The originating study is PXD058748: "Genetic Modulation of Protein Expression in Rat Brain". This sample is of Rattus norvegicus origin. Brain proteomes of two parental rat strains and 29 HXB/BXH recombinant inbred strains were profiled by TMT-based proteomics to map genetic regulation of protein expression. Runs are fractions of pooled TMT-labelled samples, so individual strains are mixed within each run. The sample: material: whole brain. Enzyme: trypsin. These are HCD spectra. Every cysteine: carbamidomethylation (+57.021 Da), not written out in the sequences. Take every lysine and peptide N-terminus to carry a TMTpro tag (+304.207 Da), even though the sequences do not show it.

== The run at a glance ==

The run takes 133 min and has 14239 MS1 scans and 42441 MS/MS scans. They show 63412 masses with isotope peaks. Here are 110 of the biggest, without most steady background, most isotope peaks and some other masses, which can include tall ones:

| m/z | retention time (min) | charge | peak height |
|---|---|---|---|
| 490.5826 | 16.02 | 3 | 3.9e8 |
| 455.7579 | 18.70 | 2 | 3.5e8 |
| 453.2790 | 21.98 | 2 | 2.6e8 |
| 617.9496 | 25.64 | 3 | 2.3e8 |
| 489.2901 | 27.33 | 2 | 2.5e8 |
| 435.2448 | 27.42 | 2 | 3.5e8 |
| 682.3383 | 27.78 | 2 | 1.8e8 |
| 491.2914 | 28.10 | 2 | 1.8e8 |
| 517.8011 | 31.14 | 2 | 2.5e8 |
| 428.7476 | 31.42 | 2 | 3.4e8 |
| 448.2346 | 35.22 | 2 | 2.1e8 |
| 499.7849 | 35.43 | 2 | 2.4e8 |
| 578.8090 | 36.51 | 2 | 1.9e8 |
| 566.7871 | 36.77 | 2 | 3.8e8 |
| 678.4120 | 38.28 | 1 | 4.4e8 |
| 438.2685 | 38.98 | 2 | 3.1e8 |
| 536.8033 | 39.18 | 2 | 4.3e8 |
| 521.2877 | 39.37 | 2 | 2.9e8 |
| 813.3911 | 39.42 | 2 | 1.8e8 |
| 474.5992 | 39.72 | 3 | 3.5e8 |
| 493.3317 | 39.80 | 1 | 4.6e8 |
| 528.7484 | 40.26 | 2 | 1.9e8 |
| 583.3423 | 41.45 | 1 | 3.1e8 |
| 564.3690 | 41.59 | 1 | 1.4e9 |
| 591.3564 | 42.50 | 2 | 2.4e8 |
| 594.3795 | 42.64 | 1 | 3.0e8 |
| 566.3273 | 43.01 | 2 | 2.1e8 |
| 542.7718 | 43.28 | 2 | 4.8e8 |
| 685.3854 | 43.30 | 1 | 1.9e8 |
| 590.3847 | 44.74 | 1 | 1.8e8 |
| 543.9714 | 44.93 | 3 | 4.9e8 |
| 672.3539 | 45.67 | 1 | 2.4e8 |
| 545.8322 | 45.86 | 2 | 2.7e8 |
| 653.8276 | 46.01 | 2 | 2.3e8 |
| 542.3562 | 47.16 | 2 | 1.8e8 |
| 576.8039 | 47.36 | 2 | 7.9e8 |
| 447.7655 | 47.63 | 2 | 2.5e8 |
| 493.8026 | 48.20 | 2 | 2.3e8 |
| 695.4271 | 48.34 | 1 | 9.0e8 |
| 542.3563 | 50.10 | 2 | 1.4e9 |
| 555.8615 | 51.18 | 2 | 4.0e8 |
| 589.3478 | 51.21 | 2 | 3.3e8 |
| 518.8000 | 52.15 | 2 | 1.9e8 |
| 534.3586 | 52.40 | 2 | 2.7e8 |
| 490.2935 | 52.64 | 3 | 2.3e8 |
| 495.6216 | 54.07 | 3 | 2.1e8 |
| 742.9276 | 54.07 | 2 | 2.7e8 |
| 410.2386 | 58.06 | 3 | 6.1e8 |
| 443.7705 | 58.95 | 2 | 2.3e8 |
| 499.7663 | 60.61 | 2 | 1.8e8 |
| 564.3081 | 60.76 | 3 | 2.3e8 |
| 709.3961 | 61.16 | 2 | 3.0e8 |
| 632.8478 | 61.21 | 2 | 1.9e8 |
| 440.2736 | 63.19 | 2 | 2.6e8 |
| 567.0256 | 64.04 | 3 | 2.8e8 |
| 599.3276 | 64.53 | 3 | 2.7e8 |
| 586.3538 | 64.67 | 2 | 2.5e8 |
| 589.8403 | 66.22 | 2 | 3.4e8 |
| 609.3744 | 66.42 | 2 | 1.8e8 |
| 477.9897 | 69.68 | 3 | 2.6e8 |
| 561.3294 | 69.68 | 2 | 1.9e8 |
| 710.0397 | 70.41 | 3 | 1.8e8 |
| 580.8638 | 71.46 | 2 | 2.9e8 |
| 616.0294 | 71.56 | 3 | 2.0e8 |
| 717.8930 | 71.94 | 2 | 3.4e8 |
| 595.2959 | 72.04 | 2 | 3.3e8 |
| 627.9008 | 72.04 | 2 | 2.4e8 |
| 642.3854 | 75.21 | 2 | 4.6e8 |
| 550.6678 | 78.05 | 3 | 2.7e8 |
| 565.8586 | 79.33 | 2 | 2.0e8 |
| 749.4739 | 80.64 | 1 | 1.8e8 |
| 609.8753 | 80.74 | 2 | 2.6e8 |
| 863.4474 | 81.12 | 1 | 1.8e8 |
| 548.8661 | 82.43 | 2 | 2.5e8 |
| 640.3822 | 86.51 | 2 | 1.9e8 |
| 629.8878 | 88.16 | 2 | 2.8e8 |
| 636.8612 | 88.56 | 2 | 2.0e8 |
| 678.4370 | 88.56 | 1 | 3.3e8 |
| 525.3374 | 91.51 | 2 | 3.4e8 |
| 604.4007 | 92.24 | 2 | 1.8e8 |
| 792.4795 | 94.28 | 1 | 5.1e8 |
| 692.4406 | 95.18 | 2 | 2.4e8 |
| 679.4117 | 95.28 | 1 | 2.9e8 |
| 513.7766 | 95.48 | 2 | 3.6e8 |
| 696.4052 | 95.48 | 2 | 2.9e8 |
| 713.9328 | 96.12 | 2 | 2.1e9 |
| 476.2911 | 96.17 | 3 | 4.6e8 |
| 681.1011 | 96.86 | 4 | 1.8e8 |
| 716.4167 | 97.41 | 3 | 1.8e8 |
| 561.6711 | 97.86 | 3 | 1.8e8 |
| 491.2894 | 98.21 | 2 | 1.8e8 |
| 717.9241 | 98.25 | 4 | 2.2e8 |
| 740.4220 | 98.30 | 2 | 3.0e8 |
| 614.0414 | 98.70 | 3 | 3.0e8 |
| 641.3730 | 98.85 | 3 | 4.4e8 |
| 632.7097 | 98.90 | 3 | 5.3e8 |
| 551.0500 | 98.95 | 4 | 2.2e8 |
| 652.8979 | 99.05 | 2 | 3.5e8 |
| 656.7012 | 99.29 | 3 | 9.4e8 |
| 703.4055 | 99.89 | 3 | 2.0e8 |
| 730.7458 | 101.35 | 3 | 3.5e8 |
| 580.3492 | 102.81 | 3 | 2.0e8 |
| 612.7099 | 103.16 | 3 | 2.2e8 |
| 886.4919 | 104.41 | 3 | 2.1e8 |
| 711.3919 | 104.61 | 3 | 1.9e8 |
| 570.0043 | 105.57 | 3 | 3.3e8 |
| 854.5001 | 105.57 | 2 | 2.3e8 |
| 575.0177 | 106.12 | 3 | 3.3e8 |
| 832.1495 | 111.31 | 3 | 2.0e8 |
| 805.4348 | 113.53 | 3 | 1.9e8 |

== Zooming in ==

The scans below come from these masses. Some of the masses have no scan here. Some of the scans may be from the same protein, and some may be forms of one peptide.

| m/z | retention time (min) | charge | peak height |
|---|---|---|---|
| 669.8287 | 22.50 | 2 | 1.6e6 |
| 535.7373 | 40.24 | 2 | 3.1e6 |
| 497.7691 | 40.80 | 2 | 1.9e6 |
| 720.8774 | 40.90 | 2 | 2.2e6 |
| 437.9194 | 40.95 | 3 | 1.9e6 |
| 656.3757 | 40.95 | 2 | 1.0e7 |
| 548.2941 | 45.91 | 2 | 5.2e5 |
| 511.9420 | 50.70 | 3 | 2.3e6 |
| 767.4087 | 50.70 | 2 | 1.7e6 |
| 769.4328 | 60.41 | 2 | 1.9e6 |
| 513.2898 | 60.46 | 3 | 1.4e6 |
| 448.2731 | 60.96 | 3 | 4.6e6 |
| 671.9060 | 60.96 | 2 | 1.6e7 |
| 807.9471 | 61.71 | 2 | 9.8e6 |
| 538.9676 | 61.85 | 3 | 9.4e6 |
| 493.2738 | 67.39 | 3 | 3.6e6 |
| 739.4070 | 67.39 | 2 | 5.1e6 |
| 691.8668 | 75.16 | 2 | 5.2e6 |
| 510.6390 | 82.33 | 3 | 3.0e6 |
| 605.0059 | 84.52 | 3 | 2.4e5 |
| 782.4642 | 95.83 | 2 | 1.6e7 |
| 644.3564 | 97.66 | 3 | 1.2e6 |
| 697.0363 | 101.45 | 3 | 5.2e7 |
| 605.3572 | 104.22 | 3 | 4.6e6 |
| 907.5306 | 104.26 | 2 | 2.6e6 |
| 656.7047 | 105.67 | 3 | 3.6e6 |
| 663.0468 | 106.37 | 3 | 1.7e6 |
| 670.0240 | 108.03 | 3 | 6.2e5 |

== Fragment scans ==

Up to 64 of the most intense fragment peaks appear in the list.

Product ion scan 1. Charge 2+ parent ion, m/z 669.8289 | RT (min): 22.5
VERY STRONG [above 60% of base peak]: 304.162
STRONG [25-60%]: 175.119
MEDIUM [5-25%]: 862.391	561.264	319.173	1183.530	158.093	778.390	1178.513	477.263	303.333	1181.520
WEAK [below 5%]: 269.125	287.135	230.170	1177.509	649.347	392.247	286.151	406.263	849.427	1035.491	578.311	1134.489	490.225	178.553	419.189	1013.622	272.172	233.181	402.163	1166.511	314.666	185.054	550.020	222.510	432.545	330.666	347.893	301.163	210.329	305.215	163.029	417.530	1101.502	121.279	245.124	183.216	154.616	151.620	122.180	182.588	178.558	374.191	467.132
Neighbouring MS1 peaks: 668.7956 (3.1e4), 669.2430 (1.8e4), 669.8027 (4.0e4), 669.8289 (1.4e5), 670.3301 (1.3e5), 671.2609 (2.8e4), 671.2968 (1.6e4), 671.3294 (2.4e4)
Plausible peptides:
#1 GDTAEAADER 0.99
Protein: SRY-box transcription factor 8 (Sox8, D3ZR96)
Assigned peaks: 158.093 (y1-NH3) | 175.119 (y1) | 286.151 (y2-H2O) | 287.135 (y2-NH3) | 304.162 (y2) | 305.215 (tag ion) | 402.163 (y3-NH3) | 419.189 (y3) | 477.263 (b2) | 490.225 (y4) | 561.264 (y5) | 578.311 (b3) | 649.347 (b4) | 778.390 (b5) | 849.427 (b6) | 862.391 (y8) | 1035.491 (b8)

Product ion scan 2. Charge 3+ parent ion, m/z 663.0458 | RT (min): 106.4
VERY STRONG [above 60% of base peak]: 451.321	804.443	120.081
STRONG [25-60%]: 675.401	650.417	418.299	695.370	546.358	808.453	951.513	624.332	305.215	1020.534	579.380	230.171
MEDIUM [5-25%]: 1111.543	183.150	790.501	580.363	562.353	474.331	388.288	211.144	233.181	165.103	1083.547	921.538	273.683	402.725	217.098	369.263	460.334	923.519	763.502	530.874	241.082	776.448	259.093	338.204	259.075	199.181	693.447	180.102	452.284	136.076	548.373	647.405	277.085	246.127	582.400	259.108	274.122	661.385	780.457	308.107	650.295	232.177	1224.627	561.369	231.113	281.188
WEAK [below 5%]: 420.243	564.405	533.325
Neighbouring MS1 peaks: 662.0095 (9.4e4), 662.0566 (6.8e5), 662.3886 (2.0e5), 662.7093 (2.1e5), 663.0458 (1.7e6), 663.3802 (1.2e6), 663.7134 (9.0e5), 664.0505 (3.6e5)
Plausible peptides:
#1 LQEEFCLIAQK 0.99
Protein: Oxysterol-binding protein (Osbpl6, A6HMH4)
Assigned peaks: 120.081 (imm F) | 241.082 (int. EE-H2O) | 246.127 (int. CL-CO) | 259.093 (int. EE) | 274.122 (int. CL) | 305.215 (tag ion) | 308.107 (int. FC) | 418.299 (b1) | 451.321 (y1) | 546.358 (b2) | 561.369 (y2-H2O) | 562.353 (y2-NH3) | 579.380 (y2) | 647.405 (a3) | 650.417 (y3) | 675.401 (b3) | 763.502 (y4) | 776.448 (a4) | 804.443 (b4) | 923.519 (a5) | 951.513 (b5) | 1083.547 (a6) | 1111.543 (b6) | 1224.627 (b7)

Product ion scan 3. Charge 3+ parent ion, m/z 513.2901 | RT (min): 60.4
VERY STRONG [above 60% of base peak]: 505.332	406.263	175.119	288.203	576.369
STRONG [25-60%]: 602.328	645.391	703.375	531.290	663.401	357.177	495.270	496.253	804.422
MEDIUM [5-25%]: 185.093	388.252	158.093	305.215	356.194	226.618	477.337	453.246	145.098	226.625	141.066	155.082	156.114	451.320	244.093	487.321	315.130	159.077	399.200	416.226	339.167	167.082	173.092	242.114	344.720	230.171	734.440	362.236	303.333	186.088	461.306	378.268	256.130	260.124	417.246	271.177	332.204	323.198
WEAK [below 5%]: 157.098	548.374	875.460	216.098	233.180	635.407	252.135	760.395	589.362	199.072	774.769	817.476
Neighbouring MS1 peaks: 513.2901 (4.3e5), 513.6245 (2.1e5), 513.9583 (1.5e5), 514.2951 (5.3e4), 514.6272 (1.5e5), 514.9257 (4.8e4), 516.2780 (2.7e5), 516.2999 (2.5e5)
Plausible peptides:
#1 TVASATTANEIR 0.99
Protein: RALBP1 associated Eps domain containing 1 (Reps1, A0ABK0LDV5)
Assigned peaks: 141.066 (int. AS-H2O) | 145.098 (int. AT-CO) | 155.082 (int. AT-H2O) | 158.093 (y1-NH3) | 159.077 (int. AS) | 173.092 (int. AT) | 175.119 (y1) | 186.088 (int. AN) | 216.098 (int. NE-CO) | 242.114 (int. SAT-H2O) | 244.093 (int. NE) | 260.124 (int. SAT) | 271.177 (y2-NH3) | 288.203 (y2) | 305.215 (tag ion) | 315.130 (int. ANE) | 339.167 (int. NEI-H2O) | 357.177 (int. NEI) | 378.268 (a1) | 406.263 (b1) | 417.246 (y3) | 477.337 (a2) | 487.321 (b2-H2O) | 505.332 (b2) | 531.290 (y4) | 548.374 (a3) | 576.369 (b3) | 602.328 (y5) | 635.407 (a4) | 645.391 (b4-H2O) | 663.401 (b4) | 703.375 (y6) | 734.440 (b5) | 804.422 (y7) | 817.476 (b6-H2O) | 875.460 (y8)

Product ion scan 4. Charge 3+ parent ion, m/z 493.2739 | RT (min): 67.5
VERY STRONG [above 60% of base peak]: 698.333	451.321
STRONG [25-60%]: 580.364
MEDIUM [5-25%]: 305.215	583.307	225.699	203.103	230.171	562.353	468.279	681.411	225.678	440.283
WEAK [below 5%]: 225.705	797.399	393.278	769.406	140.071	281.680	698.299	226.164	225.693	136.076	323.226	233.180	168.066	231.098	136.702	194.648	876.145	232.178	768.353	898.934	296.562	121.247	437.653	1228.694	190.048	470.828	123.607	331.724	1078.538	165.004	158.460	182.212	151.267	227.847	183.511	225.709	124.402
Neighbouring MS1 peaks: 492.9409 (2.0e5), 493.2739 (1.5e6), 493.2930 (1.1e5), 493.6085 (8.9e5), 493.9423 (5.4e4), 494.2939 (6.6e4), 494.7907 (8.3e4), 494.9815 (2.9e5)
Plausible peptides:
#1 YDDVTEK 0.98
Protein: B-cell receptor-associated protein (Bcap31, A0A0G2JXK2)
Assigned peaks: 136.076 (imm Y) | 203.103 (int. TE-CO) | 226.164 (y1(2+)) | 231.098 (int. TE) | 281.680 (y2-H2O(2+)) | 305.215 (tag ion) | 440.283 (a1) | 451.321 (y1) | 468.279 (b1) | 562.353 (y2-H2O) | 580.364 (y2) | 583.307 (b2) | 681.411 (y3) | 698.333 (b3) | 769.406 (a4) | 797.399 (b4)

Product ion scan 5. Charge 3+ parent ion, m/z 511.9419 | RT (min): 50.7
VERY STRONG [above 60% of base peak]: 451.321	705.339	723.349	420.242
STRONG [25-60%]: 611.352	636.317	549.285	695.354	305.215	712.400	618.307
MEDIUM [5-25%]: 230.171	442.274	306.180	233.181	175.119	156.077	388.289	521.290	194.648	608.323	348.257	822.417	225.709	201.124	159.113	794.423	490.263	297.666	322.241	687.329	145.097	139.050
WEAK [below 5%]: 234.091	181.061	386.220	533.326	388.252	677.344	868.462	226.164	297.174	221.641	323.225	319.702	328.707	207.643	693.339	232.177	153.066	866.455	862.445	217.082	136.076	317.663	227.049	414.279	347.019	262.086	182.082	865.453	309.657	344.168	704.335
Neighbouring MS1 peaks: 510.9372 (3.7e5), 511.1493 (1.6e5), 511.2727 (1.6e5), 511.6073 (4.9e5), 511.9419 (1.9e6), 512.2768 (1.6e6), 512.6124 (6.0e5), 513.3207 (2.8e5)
Plausible peptides:
#1 DESSVTCK 0.99
Protein: Huntingtin (Htt, P51111)
Assigned peaks: 201.124 (int. VT) | 217.082 (int. ES) | 226.164 (y1(2+)) | 234.091 (int. TC-CO) | 262.086 (int. TC) | 297.666 (y2-NH3(2+)) | 305.215 (tag ion) | 306.180 (y2(2+)) | 420.242 (b1) | 451.321 (y1) | 521.290 (a2) | 549.285 (b2) | 608.323 (a3) | 611.352 (y2) | 618.307 (b3-H2O) | 636.317 (b3) | 695.354 (a4) | 705.339 (b4-H2O) | 712.400 (y3) | 723.349 (b4) | 794.423 (a5) | 822.417 (b5)

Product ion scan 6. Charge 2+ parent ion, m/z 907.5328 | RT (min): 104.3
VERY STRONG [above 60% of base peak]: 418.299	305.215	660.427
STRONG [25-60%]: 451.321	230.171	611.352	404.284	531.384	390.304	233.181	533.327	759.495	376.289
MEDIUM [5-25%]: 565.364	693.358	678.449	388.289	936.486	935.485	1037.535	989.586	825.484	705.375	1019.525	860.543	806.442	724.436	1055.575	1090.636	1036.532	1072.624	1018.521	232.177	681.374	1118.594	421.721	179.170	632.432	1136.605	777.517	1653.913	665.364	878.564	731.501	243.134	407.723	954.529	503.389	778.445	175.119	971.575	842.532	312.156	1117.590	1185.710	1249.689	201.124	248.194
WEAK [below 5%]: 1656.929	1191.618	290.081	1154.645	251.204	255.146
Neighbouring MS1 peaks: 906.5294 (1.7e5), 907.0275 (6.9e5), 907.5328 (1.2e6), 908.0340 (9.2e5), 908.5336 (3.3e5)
Plausible peptides:
#1 LIEVTETICK 0.99
Protein: Protein canopy homolog 3 (Cnpy3, G3V828)
Assigned peaks: 201.124 (int. VT) | 243.134 (int. IE) | 305.215 (tag ion) | 390.304 (a1) | 418.299 (b1) | 451.321 (y1) | 503.389 (a2) | 531.384 (b2) | 611.352 (y2) | 632.432 (a3) | 660.427 (b3) | 724.436 (y3) | 731.501 (a4) | 759.495 (b4) | 825.484 (y4) | 842.532 (b5-H2O) | 860.543 (b5) | 954.529 (y5) | 971.575 (b6-H2O) | 989.586 (b6) | 1055.575 (y6) | 1072.624 (b7-H2O) | 1090.636 (b7) | 1154.645 (y7) | 1185.710 (b8-H2O)

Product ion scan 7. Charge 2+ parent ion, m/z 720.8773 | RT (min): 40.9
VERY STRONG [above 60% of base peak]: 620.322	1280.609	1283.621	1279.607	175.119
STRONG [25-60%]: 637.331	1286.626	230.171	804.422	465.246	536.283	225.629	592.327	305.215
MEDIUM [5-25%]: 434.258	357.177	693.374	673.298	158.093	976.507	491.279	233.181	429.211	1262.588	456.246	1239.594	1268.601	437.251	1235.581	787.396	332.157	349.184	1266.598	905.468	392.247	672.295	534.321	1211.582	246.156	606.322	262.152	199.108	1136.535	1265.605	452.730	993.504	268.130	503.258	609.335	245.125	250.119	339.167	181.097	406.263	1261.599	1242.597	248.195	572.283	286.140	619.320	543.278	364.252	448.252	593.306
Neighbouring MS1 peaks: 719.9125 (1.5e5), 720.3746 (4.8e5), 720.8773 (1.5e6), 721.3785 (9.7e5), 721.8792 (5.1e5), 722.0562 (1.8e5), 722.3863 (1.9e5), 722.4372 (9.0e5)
Plausible peptides:
#1 CATPTSAVSSR 0.99
Protein: BTB/POZ domain-containing protein 8 (Btbd8, D4A0X3)
Assigned peaks: 158.093 (y1-NH3) | 175.119 (y1) | 245.125 (y2-NH3) | 262.152 (y2) | 268.130 (int. PTS-H2O) | 286.140 (int. PTS) | 305.215 (tag ion) | 332.157 (y3-NH3) | 349.184 (y3) | 357.177 (int. PTSA) | 437.251 (a1) | 448.252 (y4) | 456.246 (int. PTSAV) | 465.246 (b1) | 536.283 (b2) | 543.278 (int. PTSAVS) | 606.322 (y6) | 609.335 (a3) | 619.320 (b3-H2O) | 637.331 (b3) | 787.396 (y8-NH3) | 804.422 (y8) | 905.468 (y9) | 976.507 (y10) | 993.504 (b7)

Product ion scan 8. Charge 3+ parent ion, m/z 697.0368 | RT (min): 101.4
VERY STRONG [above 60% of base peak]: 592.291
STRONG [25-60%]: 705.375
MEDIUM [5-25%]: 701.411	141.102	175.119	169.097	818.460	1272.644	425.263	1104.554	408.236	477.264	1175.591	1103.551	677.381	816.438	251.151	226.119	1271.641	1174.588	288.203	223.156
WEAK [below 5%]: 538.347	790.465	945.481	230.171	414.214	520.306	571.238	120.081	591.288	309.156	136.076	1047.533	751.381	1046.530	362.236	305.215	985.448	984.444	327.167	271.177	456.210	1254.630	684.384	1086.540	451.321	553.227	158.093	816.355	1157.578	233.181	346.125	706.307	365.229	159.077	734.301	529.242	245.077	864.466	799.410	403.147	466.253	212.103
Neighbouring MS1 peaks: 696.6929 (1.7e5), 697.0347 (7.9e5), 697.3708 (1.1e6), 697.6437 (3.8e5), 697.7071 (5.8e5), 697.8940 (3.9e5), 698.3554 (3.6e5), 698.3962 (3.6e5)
Plausible peptides:
#1 GDDLLPAGTEDYIHIR 0.99
Protein: Eukaryotic translation initiation factor 1 (Eif1, A0ABK0KVZ2)
Assigned peaks: 136.076 (imm Y) | 141.102 (int. PA-CO) | 158.093 (y1-NH3) | 159.077 (int. GT) | 169.097 (int. PA) | 175.119 (y1) | 223.156 (int. IH-CO) | 226.119 (int. PAG) | 245.077 (int. ED) | 251.151 (int. IH) | 271.177 (y2-NH3) | 288.203 (y2) | 305.215 (tag ion) | 327.167 (int. PAGT) | 346.125 (int. TED) | 362.236 (b1) | 403.147 (int. GTED) | 408.236 (y3-NH3) | 414.214 (int. YIH) | 425.263 (y3) | 456.210 (int. PAGTE) | 477.264 (b2) | 529.242 (int. DYIH) | 538.347 (y4) | 571.238 (int. PAGTED) | 592.291 (b3) | 677.381 (a4) | 684.384 (y5-NH3) | 701.411 (y5) | 705.375 (b4) | 790.465 (a5) | 799.410 (y6-NH3) | 816.438 (y6) | 818.460 (b5) | 945.481 (y7) | 1046.530 (y8) | 1047.533 (y8 iso1) | 1103.551 (y9) | 1104.554 (y9 iso1) | 1174.588 (y10) | 1175.591 (y10 iso1) | 1271.641 (y11)

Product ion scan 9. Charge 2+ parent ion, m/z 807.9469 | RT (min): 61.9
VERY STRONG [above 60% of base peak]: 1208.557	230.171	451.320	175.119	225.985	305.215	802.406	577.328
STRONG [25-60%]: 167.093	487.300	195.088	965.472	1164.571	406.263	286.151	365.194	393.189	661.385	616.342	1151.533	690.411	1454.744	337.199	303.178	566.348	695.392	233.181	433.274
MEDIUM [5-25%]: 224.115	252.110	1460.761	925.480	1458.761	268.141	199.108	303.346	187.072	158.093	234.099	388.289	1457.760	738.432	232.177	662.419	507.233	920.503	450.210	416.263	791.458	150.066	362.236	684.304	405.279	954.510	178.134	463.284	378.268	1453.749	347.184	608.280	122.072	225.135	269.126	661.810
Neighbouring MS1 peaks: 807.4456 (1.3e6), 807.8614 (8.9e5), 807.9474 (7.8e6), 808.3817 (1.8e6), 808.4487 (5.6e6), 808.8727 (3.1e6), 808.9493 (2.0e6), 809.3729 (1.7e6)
Plausible peptides:
#1 TGNLTEEDK 0.99
Protein: Plastin-3 (Pls3, Q63598)
Assigned peaks: 305.215 (tag ion) | 378.268 (a1) | 406.263 (b1) | 451.320 (y1) | 463.284 (b2) | 566.348 (y2) | 577.328 (b3) | 662.419 (a4) | 690.411 (b4) | 695.392 (y3) | 791.458 (b5) | 920.503 (b6) | 925.480 (y5) | 1164.571 (b8)

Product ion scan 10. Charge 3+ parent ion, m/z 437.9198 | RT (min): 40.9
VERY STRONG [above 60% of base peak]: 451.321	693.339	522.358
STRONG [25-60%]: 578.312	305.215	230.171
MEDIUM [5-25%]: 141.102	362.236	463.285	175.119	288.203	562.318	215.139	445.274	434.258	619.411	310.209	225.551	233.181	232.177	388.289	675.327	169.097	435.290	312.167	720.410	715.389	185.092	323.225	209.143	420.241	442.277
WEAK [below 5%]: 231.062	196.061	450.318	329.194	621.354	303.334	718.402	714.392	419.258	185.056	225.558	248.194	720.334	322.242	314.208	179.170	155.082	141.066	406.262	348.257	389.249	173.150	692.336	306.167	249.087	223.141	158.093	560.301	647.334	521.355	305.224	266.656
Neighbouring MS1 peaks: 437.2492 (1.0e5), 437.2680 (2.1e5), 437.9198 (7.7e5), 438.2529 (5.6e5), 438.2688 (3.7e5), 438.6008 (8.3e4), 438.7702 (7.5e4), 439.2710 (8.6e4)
Plausible peptides:
#1 GTDDPAK 0.98
Protein: Carboxylesterase 1D (Ces1d, P16303) (or a close relative)
Assigned peaks: 141.102 (int. PA-CO) | 169.097 (int. PA) | 231.062 (int. DD) | 305.215 (tag ion) | 310.209 (y3(2+)) | 362.236 (b1) | 435.290 (a2) | 445.274 (b2-H2O) | 451.321 (y1) | 463.285 (b2) | 522.358 (y2) | 560.301 (b3-H2O) | 578.312 (b3) | 619.411 (y3) | 675.327 (b4-H2O) | 693.339 (b4)

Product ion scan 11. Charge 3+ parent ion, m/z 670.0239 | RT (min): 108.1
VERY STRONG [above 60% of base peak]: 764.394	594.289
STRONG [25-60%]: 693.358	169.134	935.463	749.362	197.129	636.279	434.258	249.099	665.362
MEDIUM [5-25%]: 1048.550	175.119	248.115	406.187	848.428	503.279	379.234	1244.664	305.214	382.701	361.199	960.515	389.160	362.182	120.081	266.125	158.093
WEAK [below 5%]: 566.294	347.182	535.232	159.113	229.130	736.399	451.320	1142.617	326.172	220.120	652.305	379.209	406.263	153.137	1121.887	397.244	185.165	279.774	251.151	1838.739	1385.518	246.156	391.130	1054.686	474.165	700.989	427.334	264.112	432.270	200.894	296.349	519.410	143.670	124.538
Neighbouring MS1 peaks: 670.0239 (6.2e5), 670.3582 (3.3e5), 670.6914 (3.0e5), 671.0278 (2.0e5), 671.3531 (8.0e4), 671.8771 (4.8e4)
Plausible peptides:
#1 ECVAPVLSVLTECAR 0.99
Protein: Chaperone Ric-8A (Ric8a, Q80ZG1)
Assigned peaks: 158.093 (y1-NH3) | 169.134 (int. PV-CO) | 175.119 (y1) | 197.129 (int. PV) | 229.130 (y2-NH3) | 246.156 (y2) | 305.214 (tag ion) | 389.160 (y3-NH3) | 391.130 (int. TEC) | 397.244 (int. PVLS) | 406.187 (y3) | 406.263 (a1) | 434.258 (b1) | 535.232 (y4) | 566.294 (a2) | 594.289 (b2) | 636.279 (y5) | 665.362 (a3) | 693.358 (b3) | 736.399 (a4) | 749.362 (y6) | 764.394 (b4) | 848.428 (y7) | 935.463 (y8) | 960.515 (b6) | 1048.550 (y9) | 1142.617 (b8-H2O) | 1244.664 (y11)

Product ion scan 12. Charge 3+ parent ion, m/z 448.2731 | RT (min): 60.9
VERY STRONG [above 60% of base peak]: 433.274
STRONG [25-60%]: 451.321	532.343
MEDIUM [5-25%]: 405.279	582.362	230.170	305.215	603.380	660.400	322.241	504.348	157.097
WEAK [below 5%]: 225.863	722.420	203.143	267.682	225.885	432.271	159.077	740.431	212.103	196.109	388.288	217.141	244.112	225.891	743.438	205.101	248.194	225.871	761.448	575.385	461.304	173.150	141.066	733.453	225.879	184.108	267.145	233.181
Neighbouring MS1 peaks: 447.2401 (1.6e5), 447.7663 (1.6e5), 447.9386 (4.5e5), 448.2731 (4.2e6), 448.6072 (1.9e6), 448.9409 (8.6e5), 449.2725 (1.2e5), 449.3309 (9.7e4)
Plausible peptides:
#1 QVAGTMK 0.99
Protein: ATP synthase F(1) complex subunit alpha, mitochondrial (Atp5f1a, P15999)
Assigned peaks: 141.066 (int. GT-H2O) | 159.077 (int. GT) | 305.215 (tag ion) | 405.279 (a1) | 433.274 (b1) | 451.321 (y1) | 504.348 (a2) | 532.343 (b2) | 575.385 (a3) | 582.362 (y2) | 603.380 (b3) | 660.400 (b4) | 722.420 (y4-H2O) | 733.453 (a5) | 740.431 (y4) | 743.438 (b5-H2O) | 761.448 (b5)

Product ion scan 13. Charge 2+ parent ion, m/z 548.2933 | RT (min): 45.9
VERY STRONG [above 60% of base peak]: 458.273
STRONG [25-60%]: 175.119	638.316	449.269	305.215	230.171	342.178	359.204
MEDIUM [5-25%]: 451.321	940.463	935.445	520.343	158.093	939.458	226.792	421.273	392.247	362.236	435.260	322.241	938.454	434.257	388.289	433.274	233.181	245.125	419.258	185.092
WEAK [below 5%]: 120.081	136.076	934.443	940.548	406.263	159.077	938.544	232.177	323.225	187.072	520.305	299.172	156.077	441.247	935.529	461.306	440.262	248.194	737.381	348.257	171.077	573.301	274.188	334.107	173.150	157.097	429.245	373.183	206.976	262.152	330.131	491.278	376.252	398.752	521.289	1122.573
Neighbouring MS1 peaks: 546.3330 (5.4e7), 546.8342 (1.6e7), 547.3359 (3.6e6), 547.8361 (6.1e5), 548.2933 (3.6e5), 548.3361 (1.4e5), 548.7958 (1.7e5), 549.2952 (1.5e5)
Plausible peptides:
#1 SMDVPSR 0.95
Protein: U2 snRNP-associated SURP motif-containing protein (U2surp, A0A8I5ZXP5)
Assigned peaks: 157.097 (int. PS-CO) | 158.093 (y1-NH3) | 175.119 (y1) | 185.092 (int. PS) | 245.125 (y2-NH3) | 262.152 (y2) | 305.215 (tag ion) | 342.178 (y3-NH3) | 359.204 (y3) | 392.247 (b1) | 440.262 (y4-H2O) | 441.247 (y4-NH3) | 458.273 (y4) | 573.301 (y5) | 638.316 (b3) | 737.381 (b4)

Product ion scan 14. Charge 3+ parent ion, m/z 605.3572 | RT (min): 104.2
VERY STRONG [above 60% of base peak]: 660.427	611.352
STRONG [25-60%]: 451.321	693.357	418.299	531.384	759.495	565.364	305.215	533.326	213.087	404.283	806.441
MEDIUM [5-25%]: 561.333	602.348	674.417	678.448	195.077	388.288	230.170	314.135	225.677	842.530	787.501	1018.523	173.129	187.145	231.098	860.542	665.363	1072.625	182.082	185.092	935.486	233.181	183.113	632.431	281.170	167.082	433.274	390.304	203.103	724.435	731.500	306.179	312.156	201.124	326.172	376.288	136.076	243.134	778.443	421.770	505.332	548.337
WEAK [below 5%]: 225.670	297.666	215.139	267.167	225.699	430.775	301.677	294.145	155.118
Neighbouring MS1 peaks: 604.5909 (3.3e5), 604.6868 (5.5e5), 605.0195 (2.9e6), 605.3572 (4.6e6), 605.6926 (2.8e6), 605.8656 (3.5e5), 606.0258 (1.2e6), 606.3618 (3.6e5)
The same neutral mass as scan 6, at another charge and at about the same time. The peaks in common include that scan's b1, b2, b3, b4, b5, y1, y2 and y3.
Plausible peptides:
#1 LIEVTETICK 0.99
Protein: Protein canopy homolog 3 (Cnpy3, G3V828)
Assigned peaks: 297.666 (y2-NH3(2+)) | 305.215 (tag ion) | 306.179 (y2(2+)) | 390.304 (a1) | 418.299 (b1) | 451.321 (y1) | 531.384 (b2) | 611.352 (y2) | 632.431 (a3) | 660.427 (b3) | 724.435 (y3) | 731.500 (a4) | 759.495 (b4) | 842.530 (b5-H2O) | 860.542 (b5) | 1072.625 (b7-H2O)

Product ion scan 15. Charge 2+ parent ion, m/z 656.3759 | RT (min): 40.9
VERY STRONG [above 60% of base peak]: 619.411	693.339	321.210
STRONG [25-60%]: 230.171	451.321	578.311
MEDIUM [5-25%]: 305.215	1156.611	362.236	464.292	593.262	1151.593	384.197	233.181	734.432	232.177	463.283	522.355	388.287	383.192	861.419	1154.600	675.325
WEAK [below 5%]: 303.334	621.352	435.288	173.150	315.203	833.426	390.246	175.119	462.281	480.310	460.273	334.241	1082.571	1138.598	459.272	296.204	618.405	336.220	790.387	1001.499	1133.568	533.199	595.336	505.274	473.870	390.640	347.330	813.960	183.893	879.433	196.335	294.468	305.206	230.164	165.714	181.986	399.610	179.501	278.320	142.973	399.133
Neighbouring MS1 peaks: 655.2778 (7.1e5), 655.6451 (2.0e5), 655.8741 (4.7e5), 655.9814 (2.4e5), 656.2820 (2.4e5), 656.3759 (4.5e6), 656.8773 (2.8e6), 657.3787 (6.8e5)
Same neutral mass as scan 10, at another charge and at about the same time. The peaks in common include scan 10's b1, b2, b3, b4, y1, y2 and y3.
Plausible peptides:
#1 GTDDPAK 0.99
Protein: Carboxylesterase 1D (Ces1d, P16303) (or a close relative)
Assigned peaks: 305.215 (tag ion) | 334.241 (a1) | 362.236 (b1) | 435.288 (a2) | 451.321 (y1) | 463.283 (b2) | 522.355 (y2) | 578.311 (b3) | 619.411 (y3) | 675.325 (b4-H2O) | 693.339 (b4) | 734.432 (y4) | 790.387 (b5) | 861.419 (b6)

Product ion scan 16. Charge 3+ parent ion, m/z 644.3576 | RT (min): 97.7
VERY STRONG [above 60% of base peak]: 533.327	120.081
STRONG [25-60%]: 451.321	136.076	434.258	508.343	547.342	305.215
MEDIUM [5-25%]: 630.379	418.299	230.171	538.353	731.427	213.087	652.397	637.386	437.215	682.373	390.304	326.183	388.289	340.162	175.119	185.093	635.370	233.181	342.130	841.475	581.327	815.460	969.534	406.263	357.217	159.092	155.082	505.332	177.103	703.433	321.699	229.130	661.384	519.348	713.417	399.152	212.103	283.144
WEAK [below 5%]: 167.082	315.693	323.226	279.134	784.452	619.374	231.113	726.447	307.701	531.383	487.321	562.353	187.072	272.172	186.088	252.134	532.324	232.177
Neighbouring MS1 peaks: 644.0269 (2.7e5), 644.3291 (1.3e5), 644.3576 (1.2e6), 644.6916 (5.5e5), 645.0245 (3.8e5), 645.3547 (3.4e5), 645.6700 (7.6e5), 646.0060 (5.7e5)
Plausible peptides:
#1 LDPPGGQFYNSK 0.99
Protein: CD2 antigen cytoplasmic tail-binding protein 2 (Cd2bp2, F7FJA7)
Assigned peaks: 120.081 (imm F) | 136.076 (imm Y) | 155.082 (int. PG) | 185.093 (int. DP-CO) | 186.088 (int. GQ) | 212.103 (int. PGG) | 213.087 (int. DP) | 252.134 (int. PPG) | 305.215 (tag ion) | 340.162 (int. PGGQ) | 390.304 (a1) | 418.299 (b1) | 437.215 (int. PPGGQ) | 451.321 (y1) | 505.332 (a2) | 533.327 (b2) | 538.353 (y2) | 630.379 (b3) | 635.370 (y3-NH3) | 652.397 (y3) | 784.452 (b5) | 815.460 (y4) | 841.475 (b6) | 969.534 (b7)

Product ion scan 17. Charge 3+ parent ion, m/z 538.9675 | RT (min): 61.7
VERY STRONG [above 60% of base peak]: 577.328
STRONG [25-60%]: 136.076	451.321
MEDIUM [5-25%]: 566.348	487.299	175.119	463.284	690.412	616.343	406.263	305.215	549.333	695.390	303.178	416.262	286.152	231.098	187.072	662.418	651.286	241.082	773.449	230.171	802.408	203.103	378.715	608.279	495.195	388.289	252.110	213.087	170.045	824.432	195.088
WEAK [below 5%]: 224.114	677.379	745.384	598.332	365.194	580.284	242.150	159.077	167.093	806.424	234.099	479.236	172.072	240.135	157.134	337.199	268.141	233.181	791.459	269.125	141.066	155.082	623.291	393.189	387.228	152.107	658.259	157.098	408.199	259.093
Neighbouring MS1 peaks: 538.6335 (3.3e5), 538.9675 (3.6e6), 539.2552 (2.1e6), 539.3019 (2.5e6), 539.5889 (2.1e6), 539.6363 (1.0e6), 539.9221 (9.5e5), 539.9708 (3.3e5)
The same neutral mass as scan 9, at another charge and at about the same time. Recurring here: scan 9's b1, b2, b3, b4, b5, y1, y2 and y3.
Plausible peptides:
#1 TGNLTEEDK 0.99
Protein: Plastin-3 (Pls3, Q63598)
Assigned peaks: 172.072 (int. GN) | 203.103 (int. TE-CO) | 213.087 (int. TE-H2O) | 231.098 (int. TE) | 241.082 (int. EE-H2O) | 259.093 (int. EE) | 305.215 (tag ion) | 406.263 (b1) | 451.321 (y1) | 463.284 (b2) | 549.333 (a3) | 566.348 (y2) | 577.328 (b3) | 662.418 (a4) | 677.379 (y3-H2O) | 690.412 (b4) | 695.390 (y3) | 773.449 (b5-H2O) | 791.459 (b5) | 806.424 (y4-H2O) | 824.432 (y4)

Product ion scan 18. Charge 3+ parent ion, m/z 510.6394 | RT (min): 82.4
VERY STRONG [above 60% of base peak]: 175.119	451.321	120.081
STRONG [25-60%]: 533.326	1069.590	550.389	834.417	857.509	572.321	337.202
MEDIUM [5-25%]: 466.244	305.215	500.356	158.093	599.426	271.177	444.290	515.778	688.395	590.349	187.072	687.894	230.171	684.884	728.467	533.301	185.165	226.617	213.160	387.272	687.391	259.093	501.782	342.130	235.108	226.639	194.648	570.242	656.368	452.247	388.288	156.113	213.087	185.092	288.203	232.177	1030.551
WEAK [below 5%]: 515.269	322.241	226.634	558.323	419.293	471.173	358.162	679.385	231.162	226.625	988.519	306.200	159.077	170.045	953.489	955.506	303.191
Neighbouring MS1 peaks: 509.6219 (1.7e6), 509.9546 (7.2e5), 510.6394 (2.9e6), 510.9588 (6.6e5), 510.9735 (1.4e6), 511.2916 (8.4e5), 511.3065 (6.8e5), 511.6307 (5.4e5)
Plausible peptides:
#1 RPDEEVLVLR 0.99
Protein: Eukaryotic translation initiation factor 5B (Eif5b, B2GUV7)
Assigned peaks: 158.093 (y1-NH3) | 175.119 (y1) | 231.162 (b1(2+)) | 271.177 (y2-NH3) | 288.203 (y2) | 305.215 (tag ion) | 337.202 (b3(2+)) | 342.130 (int. PDE) | 358.162 (int. EEV) | 387.272 (y3) | 466.244 (b5(2+)) | 471.173 (int. PDEE) | 500.356 (y4) | 515.778 (b6(2+)) | 570.242 (int. PDEEV) | 572.321 (b7(2+)) | 599.426 (y5) | 656.368 (b3-NH3) | 728.467 (y6) | 857.509 (y7) | 955.506 (y8-NH3) | 1030.551 (b6) | 1069.590 (y9)

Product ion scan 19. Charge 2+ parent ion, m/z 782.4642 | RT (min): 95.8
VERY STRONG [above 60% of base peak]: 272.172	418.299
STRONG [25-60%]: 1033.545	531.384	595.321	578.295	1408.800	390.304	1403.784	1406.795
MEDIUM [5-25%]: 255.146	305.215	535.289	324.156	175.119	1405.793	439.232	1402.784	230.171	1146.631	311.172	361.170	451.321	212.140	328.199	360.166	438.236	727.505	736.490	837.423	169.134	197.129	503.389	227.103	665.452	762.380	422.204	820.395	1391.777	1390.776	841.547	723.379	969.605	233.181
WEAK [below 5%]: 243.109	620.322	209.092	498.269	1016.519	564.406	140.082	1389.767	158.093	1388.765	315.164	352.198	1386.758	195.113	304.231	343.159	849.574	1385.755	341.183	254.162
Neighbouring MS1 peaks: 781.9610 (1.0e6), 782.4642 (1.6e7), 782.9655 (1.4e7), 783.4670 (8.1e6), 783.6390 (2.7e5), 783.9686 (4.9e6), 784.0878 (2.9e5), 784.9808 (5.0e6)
Plausible peptides:
#1 LIPVNQPPEPR 0.99
Protein: CRACD like (Cracdl, A0A8I6AQQ3)
Assigned peaks: 158.093 (y1-NH3) | 169.134 (int. PV-CO) | 175.119 (y1) | 195.113 (int. PP) | 197.129 (int. PV) | 209.092 (int. PE-H2O) | 227.103 (int. PE) | 243.109 (int. NQ) | 254.162 (y2-H2O) | 255.146 (y2-NH3) | 272.172 (y2) | 305.215 (tag ion) | 311.172 (int. PVN) | 324.156 (int. PPE) | 390.304 (a1) | 418.299 (b1) | 439.232 (int. PVNQ) | 498.269 (y4) | 503.389 (a2) | 531.384 (b2) | 578.295 (y5-NH3) | 595.321 (y5) | 723.379 (y6) | 727.505 (b4) | 820.395 (y7-NH3) | 837.423 (y7) | 841.547 (b5) | 969.605 (b6) | 1016.519 (y9-NH3) | 1033.545 (y9) | 1146.631 (y10)

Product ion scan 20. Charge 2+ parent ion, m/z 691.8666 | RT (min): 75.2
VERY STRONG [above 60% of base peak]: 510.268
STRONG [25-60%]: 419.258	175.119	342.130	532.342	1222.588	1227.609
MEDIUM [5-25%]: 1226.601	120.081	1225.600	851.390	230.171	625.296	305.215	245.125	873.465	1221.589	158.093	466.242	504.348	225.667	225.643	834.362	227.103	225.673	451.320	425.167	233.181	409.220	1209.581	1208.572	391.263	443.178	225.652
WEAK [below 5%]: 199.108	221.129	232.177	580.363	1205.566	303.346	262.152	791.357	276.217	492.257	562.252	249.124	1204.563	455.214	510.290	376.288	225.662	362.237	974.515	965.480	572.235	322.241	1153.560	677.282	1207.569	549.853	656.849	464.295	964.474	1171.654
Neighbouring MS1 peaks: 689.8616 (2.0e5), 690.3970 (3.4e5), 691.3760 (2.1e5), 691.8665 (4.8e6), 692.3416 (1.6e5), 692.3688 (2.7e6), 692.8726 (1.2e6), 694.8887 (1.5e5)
Plausible peptides:
#1 NLPEDTFSR 0.99
Protein: Huntingtin (Htt, P51111)
Assigned peaks: 120.081 (imm F) | 158.093 (y1-NH3) | 175.119 (y1) | 199.108 (int. PE-CO) | 221.129 (int. TF-CO) | 227.103 (int. PE) | 245.125 (y2-NH3) | 249.124 (int. TF) | 262.152 (y2) | 305.215 (tag ion) | 342.130 (int. PED) | 391.263 (a1) | 409.220 (y3) | 419.258 (b1) | 443.178 (int. PEDT) | 455.214 (int. LPED) | 492.257 (y4-H2O) | 504.348 (a2) | 510.268 (y4) | 532.342 (b2) | 625.296 (y5) | 677.282 (int. PEDTFS) | 834.362 (y7-NH3) | 851.390 (y7) | 873.465 (b5) | 964.474 (y8) | 974.515 (b6)

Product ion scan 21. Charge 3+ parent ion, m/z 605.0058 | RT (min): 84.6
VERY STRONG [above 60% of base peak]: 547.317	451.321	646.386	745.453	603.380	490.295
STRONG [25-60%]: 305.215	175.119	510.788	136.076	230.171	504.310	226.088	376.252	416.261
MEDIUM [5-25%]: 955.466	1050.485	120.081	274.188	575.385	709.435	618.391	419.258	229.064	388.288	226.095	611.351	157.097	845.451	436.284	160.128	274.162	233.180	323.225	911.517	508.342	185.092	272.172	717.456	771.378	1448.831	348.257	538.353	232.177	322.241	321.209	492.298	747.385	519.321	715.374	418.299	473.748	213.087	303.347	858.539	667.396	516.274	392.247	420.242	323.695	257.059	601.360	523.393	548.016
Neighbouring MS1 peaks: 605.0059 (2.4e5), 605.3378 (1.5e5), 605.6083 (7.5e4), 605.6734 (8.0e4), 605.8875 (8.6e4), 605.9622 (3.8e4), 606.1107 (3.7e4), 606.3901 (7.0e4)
Plausible peptides:
#1 NQVVIPSCCK 0.99
Protein: Nondiscriminating glutamyl-tRNA synthetase EARS2, mitochondrial (Ears2, M0RAI4)
Assigned peaks: 305.215 (tag ion) | 419.258 (b1) | 451.321 (y1) | 519.321 (a2) | 547.317 (b2) | 611.351 (y2) | 618.391 (a3) | 646.386 (b3) | 717.456 (a4) | 745.453 (b4) | 771.378 (y3) | 858.539 (b5) | 955.466 (y5)

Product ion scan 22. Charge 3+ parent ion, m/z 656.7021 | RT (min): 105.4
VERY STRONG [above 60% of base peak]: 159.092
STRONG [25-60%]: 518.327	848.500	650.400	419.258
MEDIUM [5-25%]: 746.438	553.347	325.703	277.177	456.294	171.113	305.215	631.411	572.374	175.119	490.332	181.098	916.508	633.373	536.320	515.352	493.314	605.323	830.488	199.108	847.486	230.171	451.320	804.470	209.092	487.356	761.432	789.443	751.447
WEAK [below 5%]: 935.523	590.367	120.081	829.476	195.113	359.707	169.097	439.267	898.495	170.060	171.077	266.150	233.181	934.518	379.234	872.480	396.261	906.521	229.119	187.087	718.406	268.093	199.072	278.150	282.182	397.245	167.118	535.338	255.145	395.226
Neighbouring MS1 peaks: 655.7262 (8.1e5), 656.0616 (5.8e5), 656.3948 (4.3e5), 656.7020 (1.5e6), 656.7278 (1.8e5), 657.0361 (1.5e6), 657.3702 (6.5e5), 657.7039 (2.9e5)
Plausible peptides:
#1 NVLDTSWPTPPPALR 0.99
Protein: Unconventional myosin-Ic (Myo1c, Q63355)
Assigned peaks: 159.092 (imm W) | 167.118 (int. PP-CO) | 169.097 (int. PA) | 171.113 (int. PT-CO) | 175.119 (y1) | 181.098 (int. PT-H2O) | 195.113 (int. PP) | 199.108 (int. PT) | 229.119 (int. LD) | 266.150 (int. PPA) | 277.177 (y5(2+)) | 282.182 (int. PAL) | 305.215 (tag ion) | 325.703 (y6(2+)) | 379.234 (int. PPAL) | 419.258 (b1) | 439.267 (y4-NH3) | 456.294 (y4) | 490.332 (a2) | 518.327 (b2) | 536.320 (y5-NH3) | 553.347 (y5) | 631.411 (b3) | 633.373 (y6-NH3) | 650.400 (y6) | 746.438 (b4) | 751.447 (y7) | 829.476 (b5-H2O) | 830.488 (y8-H2O) | 847.486 (b5) | 848.500 (y8) | 906.521 (a6) | 916.508 (b6-H2O) | 934.518 (b6)

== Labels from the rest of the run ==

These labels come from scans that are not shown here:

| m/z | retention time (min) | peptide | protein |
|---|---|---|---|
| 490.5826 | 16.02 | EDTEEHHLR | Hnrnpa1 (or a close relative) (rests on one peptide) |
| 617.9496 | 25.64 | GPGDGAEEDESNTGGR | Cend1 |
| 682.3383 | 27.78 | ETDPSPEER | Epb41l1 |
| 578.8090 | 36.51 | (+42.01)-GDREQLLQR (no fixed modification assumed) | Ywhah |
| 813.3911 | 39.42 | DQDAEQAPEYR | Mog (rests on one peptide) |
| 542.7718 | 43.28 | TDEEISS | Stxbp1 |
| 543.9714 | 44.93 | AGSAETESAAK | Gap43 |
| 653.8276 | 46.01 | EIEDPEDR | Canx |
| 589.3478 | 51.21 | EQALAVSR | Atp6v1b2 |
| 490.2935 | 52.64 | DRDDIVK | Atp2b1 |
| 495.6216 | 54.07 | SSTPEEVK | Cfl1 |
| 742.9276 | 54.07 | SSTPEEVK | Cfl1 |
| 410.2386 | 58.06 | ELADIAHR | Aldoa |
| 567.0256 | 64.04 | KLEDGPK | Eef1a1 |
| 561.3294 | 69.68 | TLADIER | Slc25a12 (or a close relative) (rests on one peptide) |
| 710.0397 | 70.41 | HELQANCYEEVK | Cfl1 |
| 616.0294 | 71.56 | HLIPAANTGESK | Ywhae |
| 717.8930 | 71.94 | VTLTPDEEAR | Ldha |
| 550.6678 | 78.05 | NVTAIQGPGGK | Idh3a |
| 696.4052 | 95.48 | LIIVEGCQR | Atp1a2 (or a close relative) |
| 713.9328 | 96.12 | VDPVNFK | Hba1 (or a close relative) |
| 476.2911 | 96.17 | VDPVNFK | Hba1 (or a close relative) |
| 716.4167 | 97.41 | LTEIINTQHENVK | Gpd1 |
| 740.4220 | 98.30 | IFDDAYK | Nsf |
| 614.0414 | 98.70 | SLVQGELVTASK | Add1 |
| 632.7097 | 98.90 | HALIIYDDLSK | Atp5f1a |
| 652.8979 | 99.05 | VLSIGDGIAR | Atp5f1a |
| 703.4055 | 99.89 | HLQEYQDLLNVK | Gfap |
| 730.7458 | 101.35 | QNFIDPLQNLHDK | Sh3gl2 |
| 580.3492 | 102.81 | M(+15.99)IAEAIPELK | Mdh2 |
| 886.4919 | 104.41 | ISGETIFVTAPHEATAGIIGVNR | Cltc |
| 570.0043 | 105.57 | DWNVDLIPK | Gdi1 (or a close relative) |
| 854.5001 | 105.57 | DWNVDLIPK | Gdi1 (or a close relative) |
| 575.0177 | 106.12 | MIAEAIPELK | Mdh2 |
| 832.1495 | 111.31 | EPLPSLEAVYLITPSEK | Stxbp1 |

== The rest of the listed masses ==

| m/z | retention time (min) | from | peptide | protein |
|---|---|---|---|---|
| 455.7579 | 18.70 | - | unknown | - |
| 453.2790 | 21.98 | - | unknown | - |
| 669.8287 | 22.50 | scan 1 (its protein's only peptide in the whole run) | GDTAEAADER | Sox8 (rests on one peptide) |
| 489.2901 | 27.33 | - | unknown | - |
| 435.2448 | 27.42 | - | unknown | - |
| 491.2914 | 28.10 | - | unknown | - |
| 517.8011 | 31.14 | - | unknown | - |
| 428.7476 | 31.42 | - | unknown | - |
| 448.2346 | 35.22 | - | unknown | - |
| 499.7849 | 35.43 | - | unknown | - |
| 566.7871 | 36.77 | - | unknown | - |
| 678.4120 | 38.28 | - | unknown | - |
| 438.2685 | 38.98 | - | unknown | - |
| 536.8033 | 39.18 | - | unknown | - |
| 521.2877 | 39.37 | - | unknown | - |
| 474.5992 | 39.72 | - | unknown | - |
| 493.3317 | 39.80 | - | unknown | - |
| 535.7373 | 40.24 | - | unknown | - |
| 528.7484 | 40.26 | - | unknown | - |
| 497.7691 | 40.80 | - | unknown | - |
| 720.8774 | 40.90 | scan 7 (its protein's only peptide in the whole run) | CATPTSAVSSR | Btbd8 (rests on one peptide) |
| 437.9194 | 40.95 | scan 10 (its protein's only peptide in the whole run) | GTDDPAK | Ces1d (or a close relative) (rests on one peptide) |
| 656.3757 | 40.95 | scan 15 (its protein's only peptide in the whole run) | GTDDPAK | Ces1d (or a close relative) (rests on one peptide) |
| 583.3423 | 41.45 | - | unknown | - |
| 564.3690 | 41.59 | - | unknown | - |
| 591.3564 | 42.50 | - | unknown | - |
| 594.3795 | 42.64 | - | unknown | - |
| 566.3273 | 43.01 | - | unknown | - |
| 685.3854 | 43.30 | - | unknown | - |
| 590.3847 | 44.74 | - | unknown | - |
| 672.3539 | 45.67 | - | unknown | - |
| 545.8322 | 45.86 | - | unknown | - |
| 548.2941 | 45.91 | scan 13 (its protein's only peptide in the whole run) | SMDVPSR | U2surp (rests on one peptide) |
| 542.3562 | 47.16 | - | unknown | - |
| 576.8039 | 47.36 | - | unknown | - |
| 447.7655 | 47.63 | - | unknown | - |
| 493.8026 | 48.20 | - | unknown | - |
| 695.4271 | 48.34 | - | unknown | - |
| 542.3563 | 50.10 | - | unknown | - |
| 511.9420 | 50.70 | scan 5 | DESSVTCK | Htt |
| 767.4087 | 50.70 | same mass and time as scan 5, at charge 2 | DESSVTCK | Htt |
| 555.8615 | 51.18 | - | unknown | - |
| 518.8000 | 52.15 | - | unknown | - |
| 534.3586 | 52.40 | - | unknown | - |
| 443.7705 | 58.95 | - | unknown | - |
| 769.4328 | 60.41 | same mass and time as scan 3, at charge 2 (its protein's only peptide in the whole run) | TVASATTANEIR | Reps1 (rests on one peptide) |
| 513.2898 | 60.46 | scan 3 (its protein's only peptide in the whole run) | TVASATTANEIR | Reps1 (rests on one peptide) |
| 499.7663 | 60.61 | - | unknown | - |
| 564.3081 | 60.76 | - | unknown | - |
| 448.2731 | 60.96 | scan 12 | QVAGTMK | Atp5f1a |
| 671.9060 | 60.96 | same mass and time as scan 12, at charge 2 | QVAGTMK | Atp5f1a |
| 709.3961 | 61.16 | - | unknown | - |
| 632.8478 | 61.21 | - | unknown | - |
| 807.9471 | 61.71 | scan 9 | TGNLTEEDK | Pls3 |
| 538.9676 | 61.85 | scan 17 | TGNLTEEDK | Pls3 |
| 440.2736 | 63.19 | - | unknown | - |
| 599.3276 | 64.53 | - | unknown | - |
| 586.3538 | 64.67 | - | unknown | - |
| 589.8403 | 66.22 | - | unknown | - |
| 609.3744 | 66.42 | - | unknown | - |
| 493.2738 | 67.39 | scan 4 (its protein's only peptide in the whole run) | YDDVTEK | Bcap31 (rests on one peptide) |
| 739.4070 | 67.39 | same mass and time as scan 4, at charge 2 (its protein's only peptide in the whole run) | YDDVTEK | Bcap31 (rests on one peptide) |
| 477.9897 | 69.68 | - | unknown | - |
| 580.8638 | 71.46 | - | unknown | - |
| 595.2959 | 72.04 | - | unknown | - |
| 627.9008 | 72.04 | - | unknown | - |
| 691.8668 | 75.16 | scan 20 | NLPEDTFSR | Htt |
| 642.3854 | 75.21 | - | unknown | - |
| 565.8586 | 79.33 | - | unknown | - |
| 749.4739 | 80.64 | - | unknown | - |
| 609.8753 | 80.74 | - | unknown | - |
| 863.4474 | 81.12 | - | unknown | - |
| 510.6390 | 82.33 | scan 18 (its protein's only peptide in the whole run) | RPDEEVLVLR | Eif5b (rests on one peptide) |
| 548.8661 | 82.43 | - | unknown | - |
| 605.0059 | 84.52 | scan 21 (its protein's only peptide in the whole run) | NQVVIPSCCK | Ears2 (rests on one peptide) |
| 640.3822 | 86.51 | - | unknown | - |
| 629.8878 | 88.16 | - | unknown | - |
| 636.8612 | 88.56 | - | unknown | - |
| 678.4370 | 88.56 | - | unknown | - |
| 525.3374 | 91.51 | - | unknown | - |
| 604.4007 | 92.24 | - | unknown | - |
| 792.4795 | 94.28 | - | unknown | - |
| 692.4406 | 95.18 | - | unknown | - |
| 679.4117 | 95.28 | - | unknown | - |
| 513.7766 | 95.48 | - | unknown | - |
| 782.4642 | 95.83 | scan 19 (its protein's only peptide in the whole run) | LIPVNQPPEPR | Cracdl (rests on one peptide) |
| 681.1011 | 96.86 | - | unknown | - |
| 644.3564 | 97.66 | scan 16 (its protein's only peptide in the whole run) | LDPPGGQFYNSK | Cd2bp2 (rests on one peptide) |
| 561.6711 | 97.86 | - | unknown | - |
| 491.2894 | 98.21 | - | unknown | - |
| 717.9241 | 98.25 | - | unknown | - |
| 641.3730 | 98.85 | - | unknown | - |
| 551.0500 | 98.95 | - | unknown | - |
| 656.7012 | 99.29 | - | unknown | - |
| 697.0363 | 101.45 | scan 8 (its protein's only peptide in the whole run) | GDDLLPAGTEDYIHIR | Eif1 (rests on one peptide) |
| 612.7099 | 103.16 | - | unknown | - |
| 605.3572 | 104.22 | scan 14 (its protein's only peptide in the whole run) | LIEVTETICK | Cnpy3 (rests on one peptide) |
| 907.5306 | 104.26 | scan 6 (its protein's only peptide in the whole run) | LIEVTETICK | Cnpy3 (rests on one peptide) |
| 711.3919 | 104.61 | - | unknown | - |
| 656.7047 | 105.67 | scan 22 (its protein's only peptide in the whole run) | NVLDTSWPTPPPALR | Myo1c (rests on one peptide) |
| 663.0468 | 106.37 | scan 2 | LQEEFCLIAQK | Osbpl6 |
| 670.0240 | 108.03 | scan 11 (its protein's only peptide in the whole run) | ECVAPVLSVLTECAR | Ric8a (rests on one peptide) |
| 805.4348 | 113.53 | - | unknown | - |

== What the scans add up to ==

- Scans 5 and 20: 2 peptides of Huntingtin (Htt, P51111). These scans cover residues 788-795 and 1705-1713 of its 3110 residues.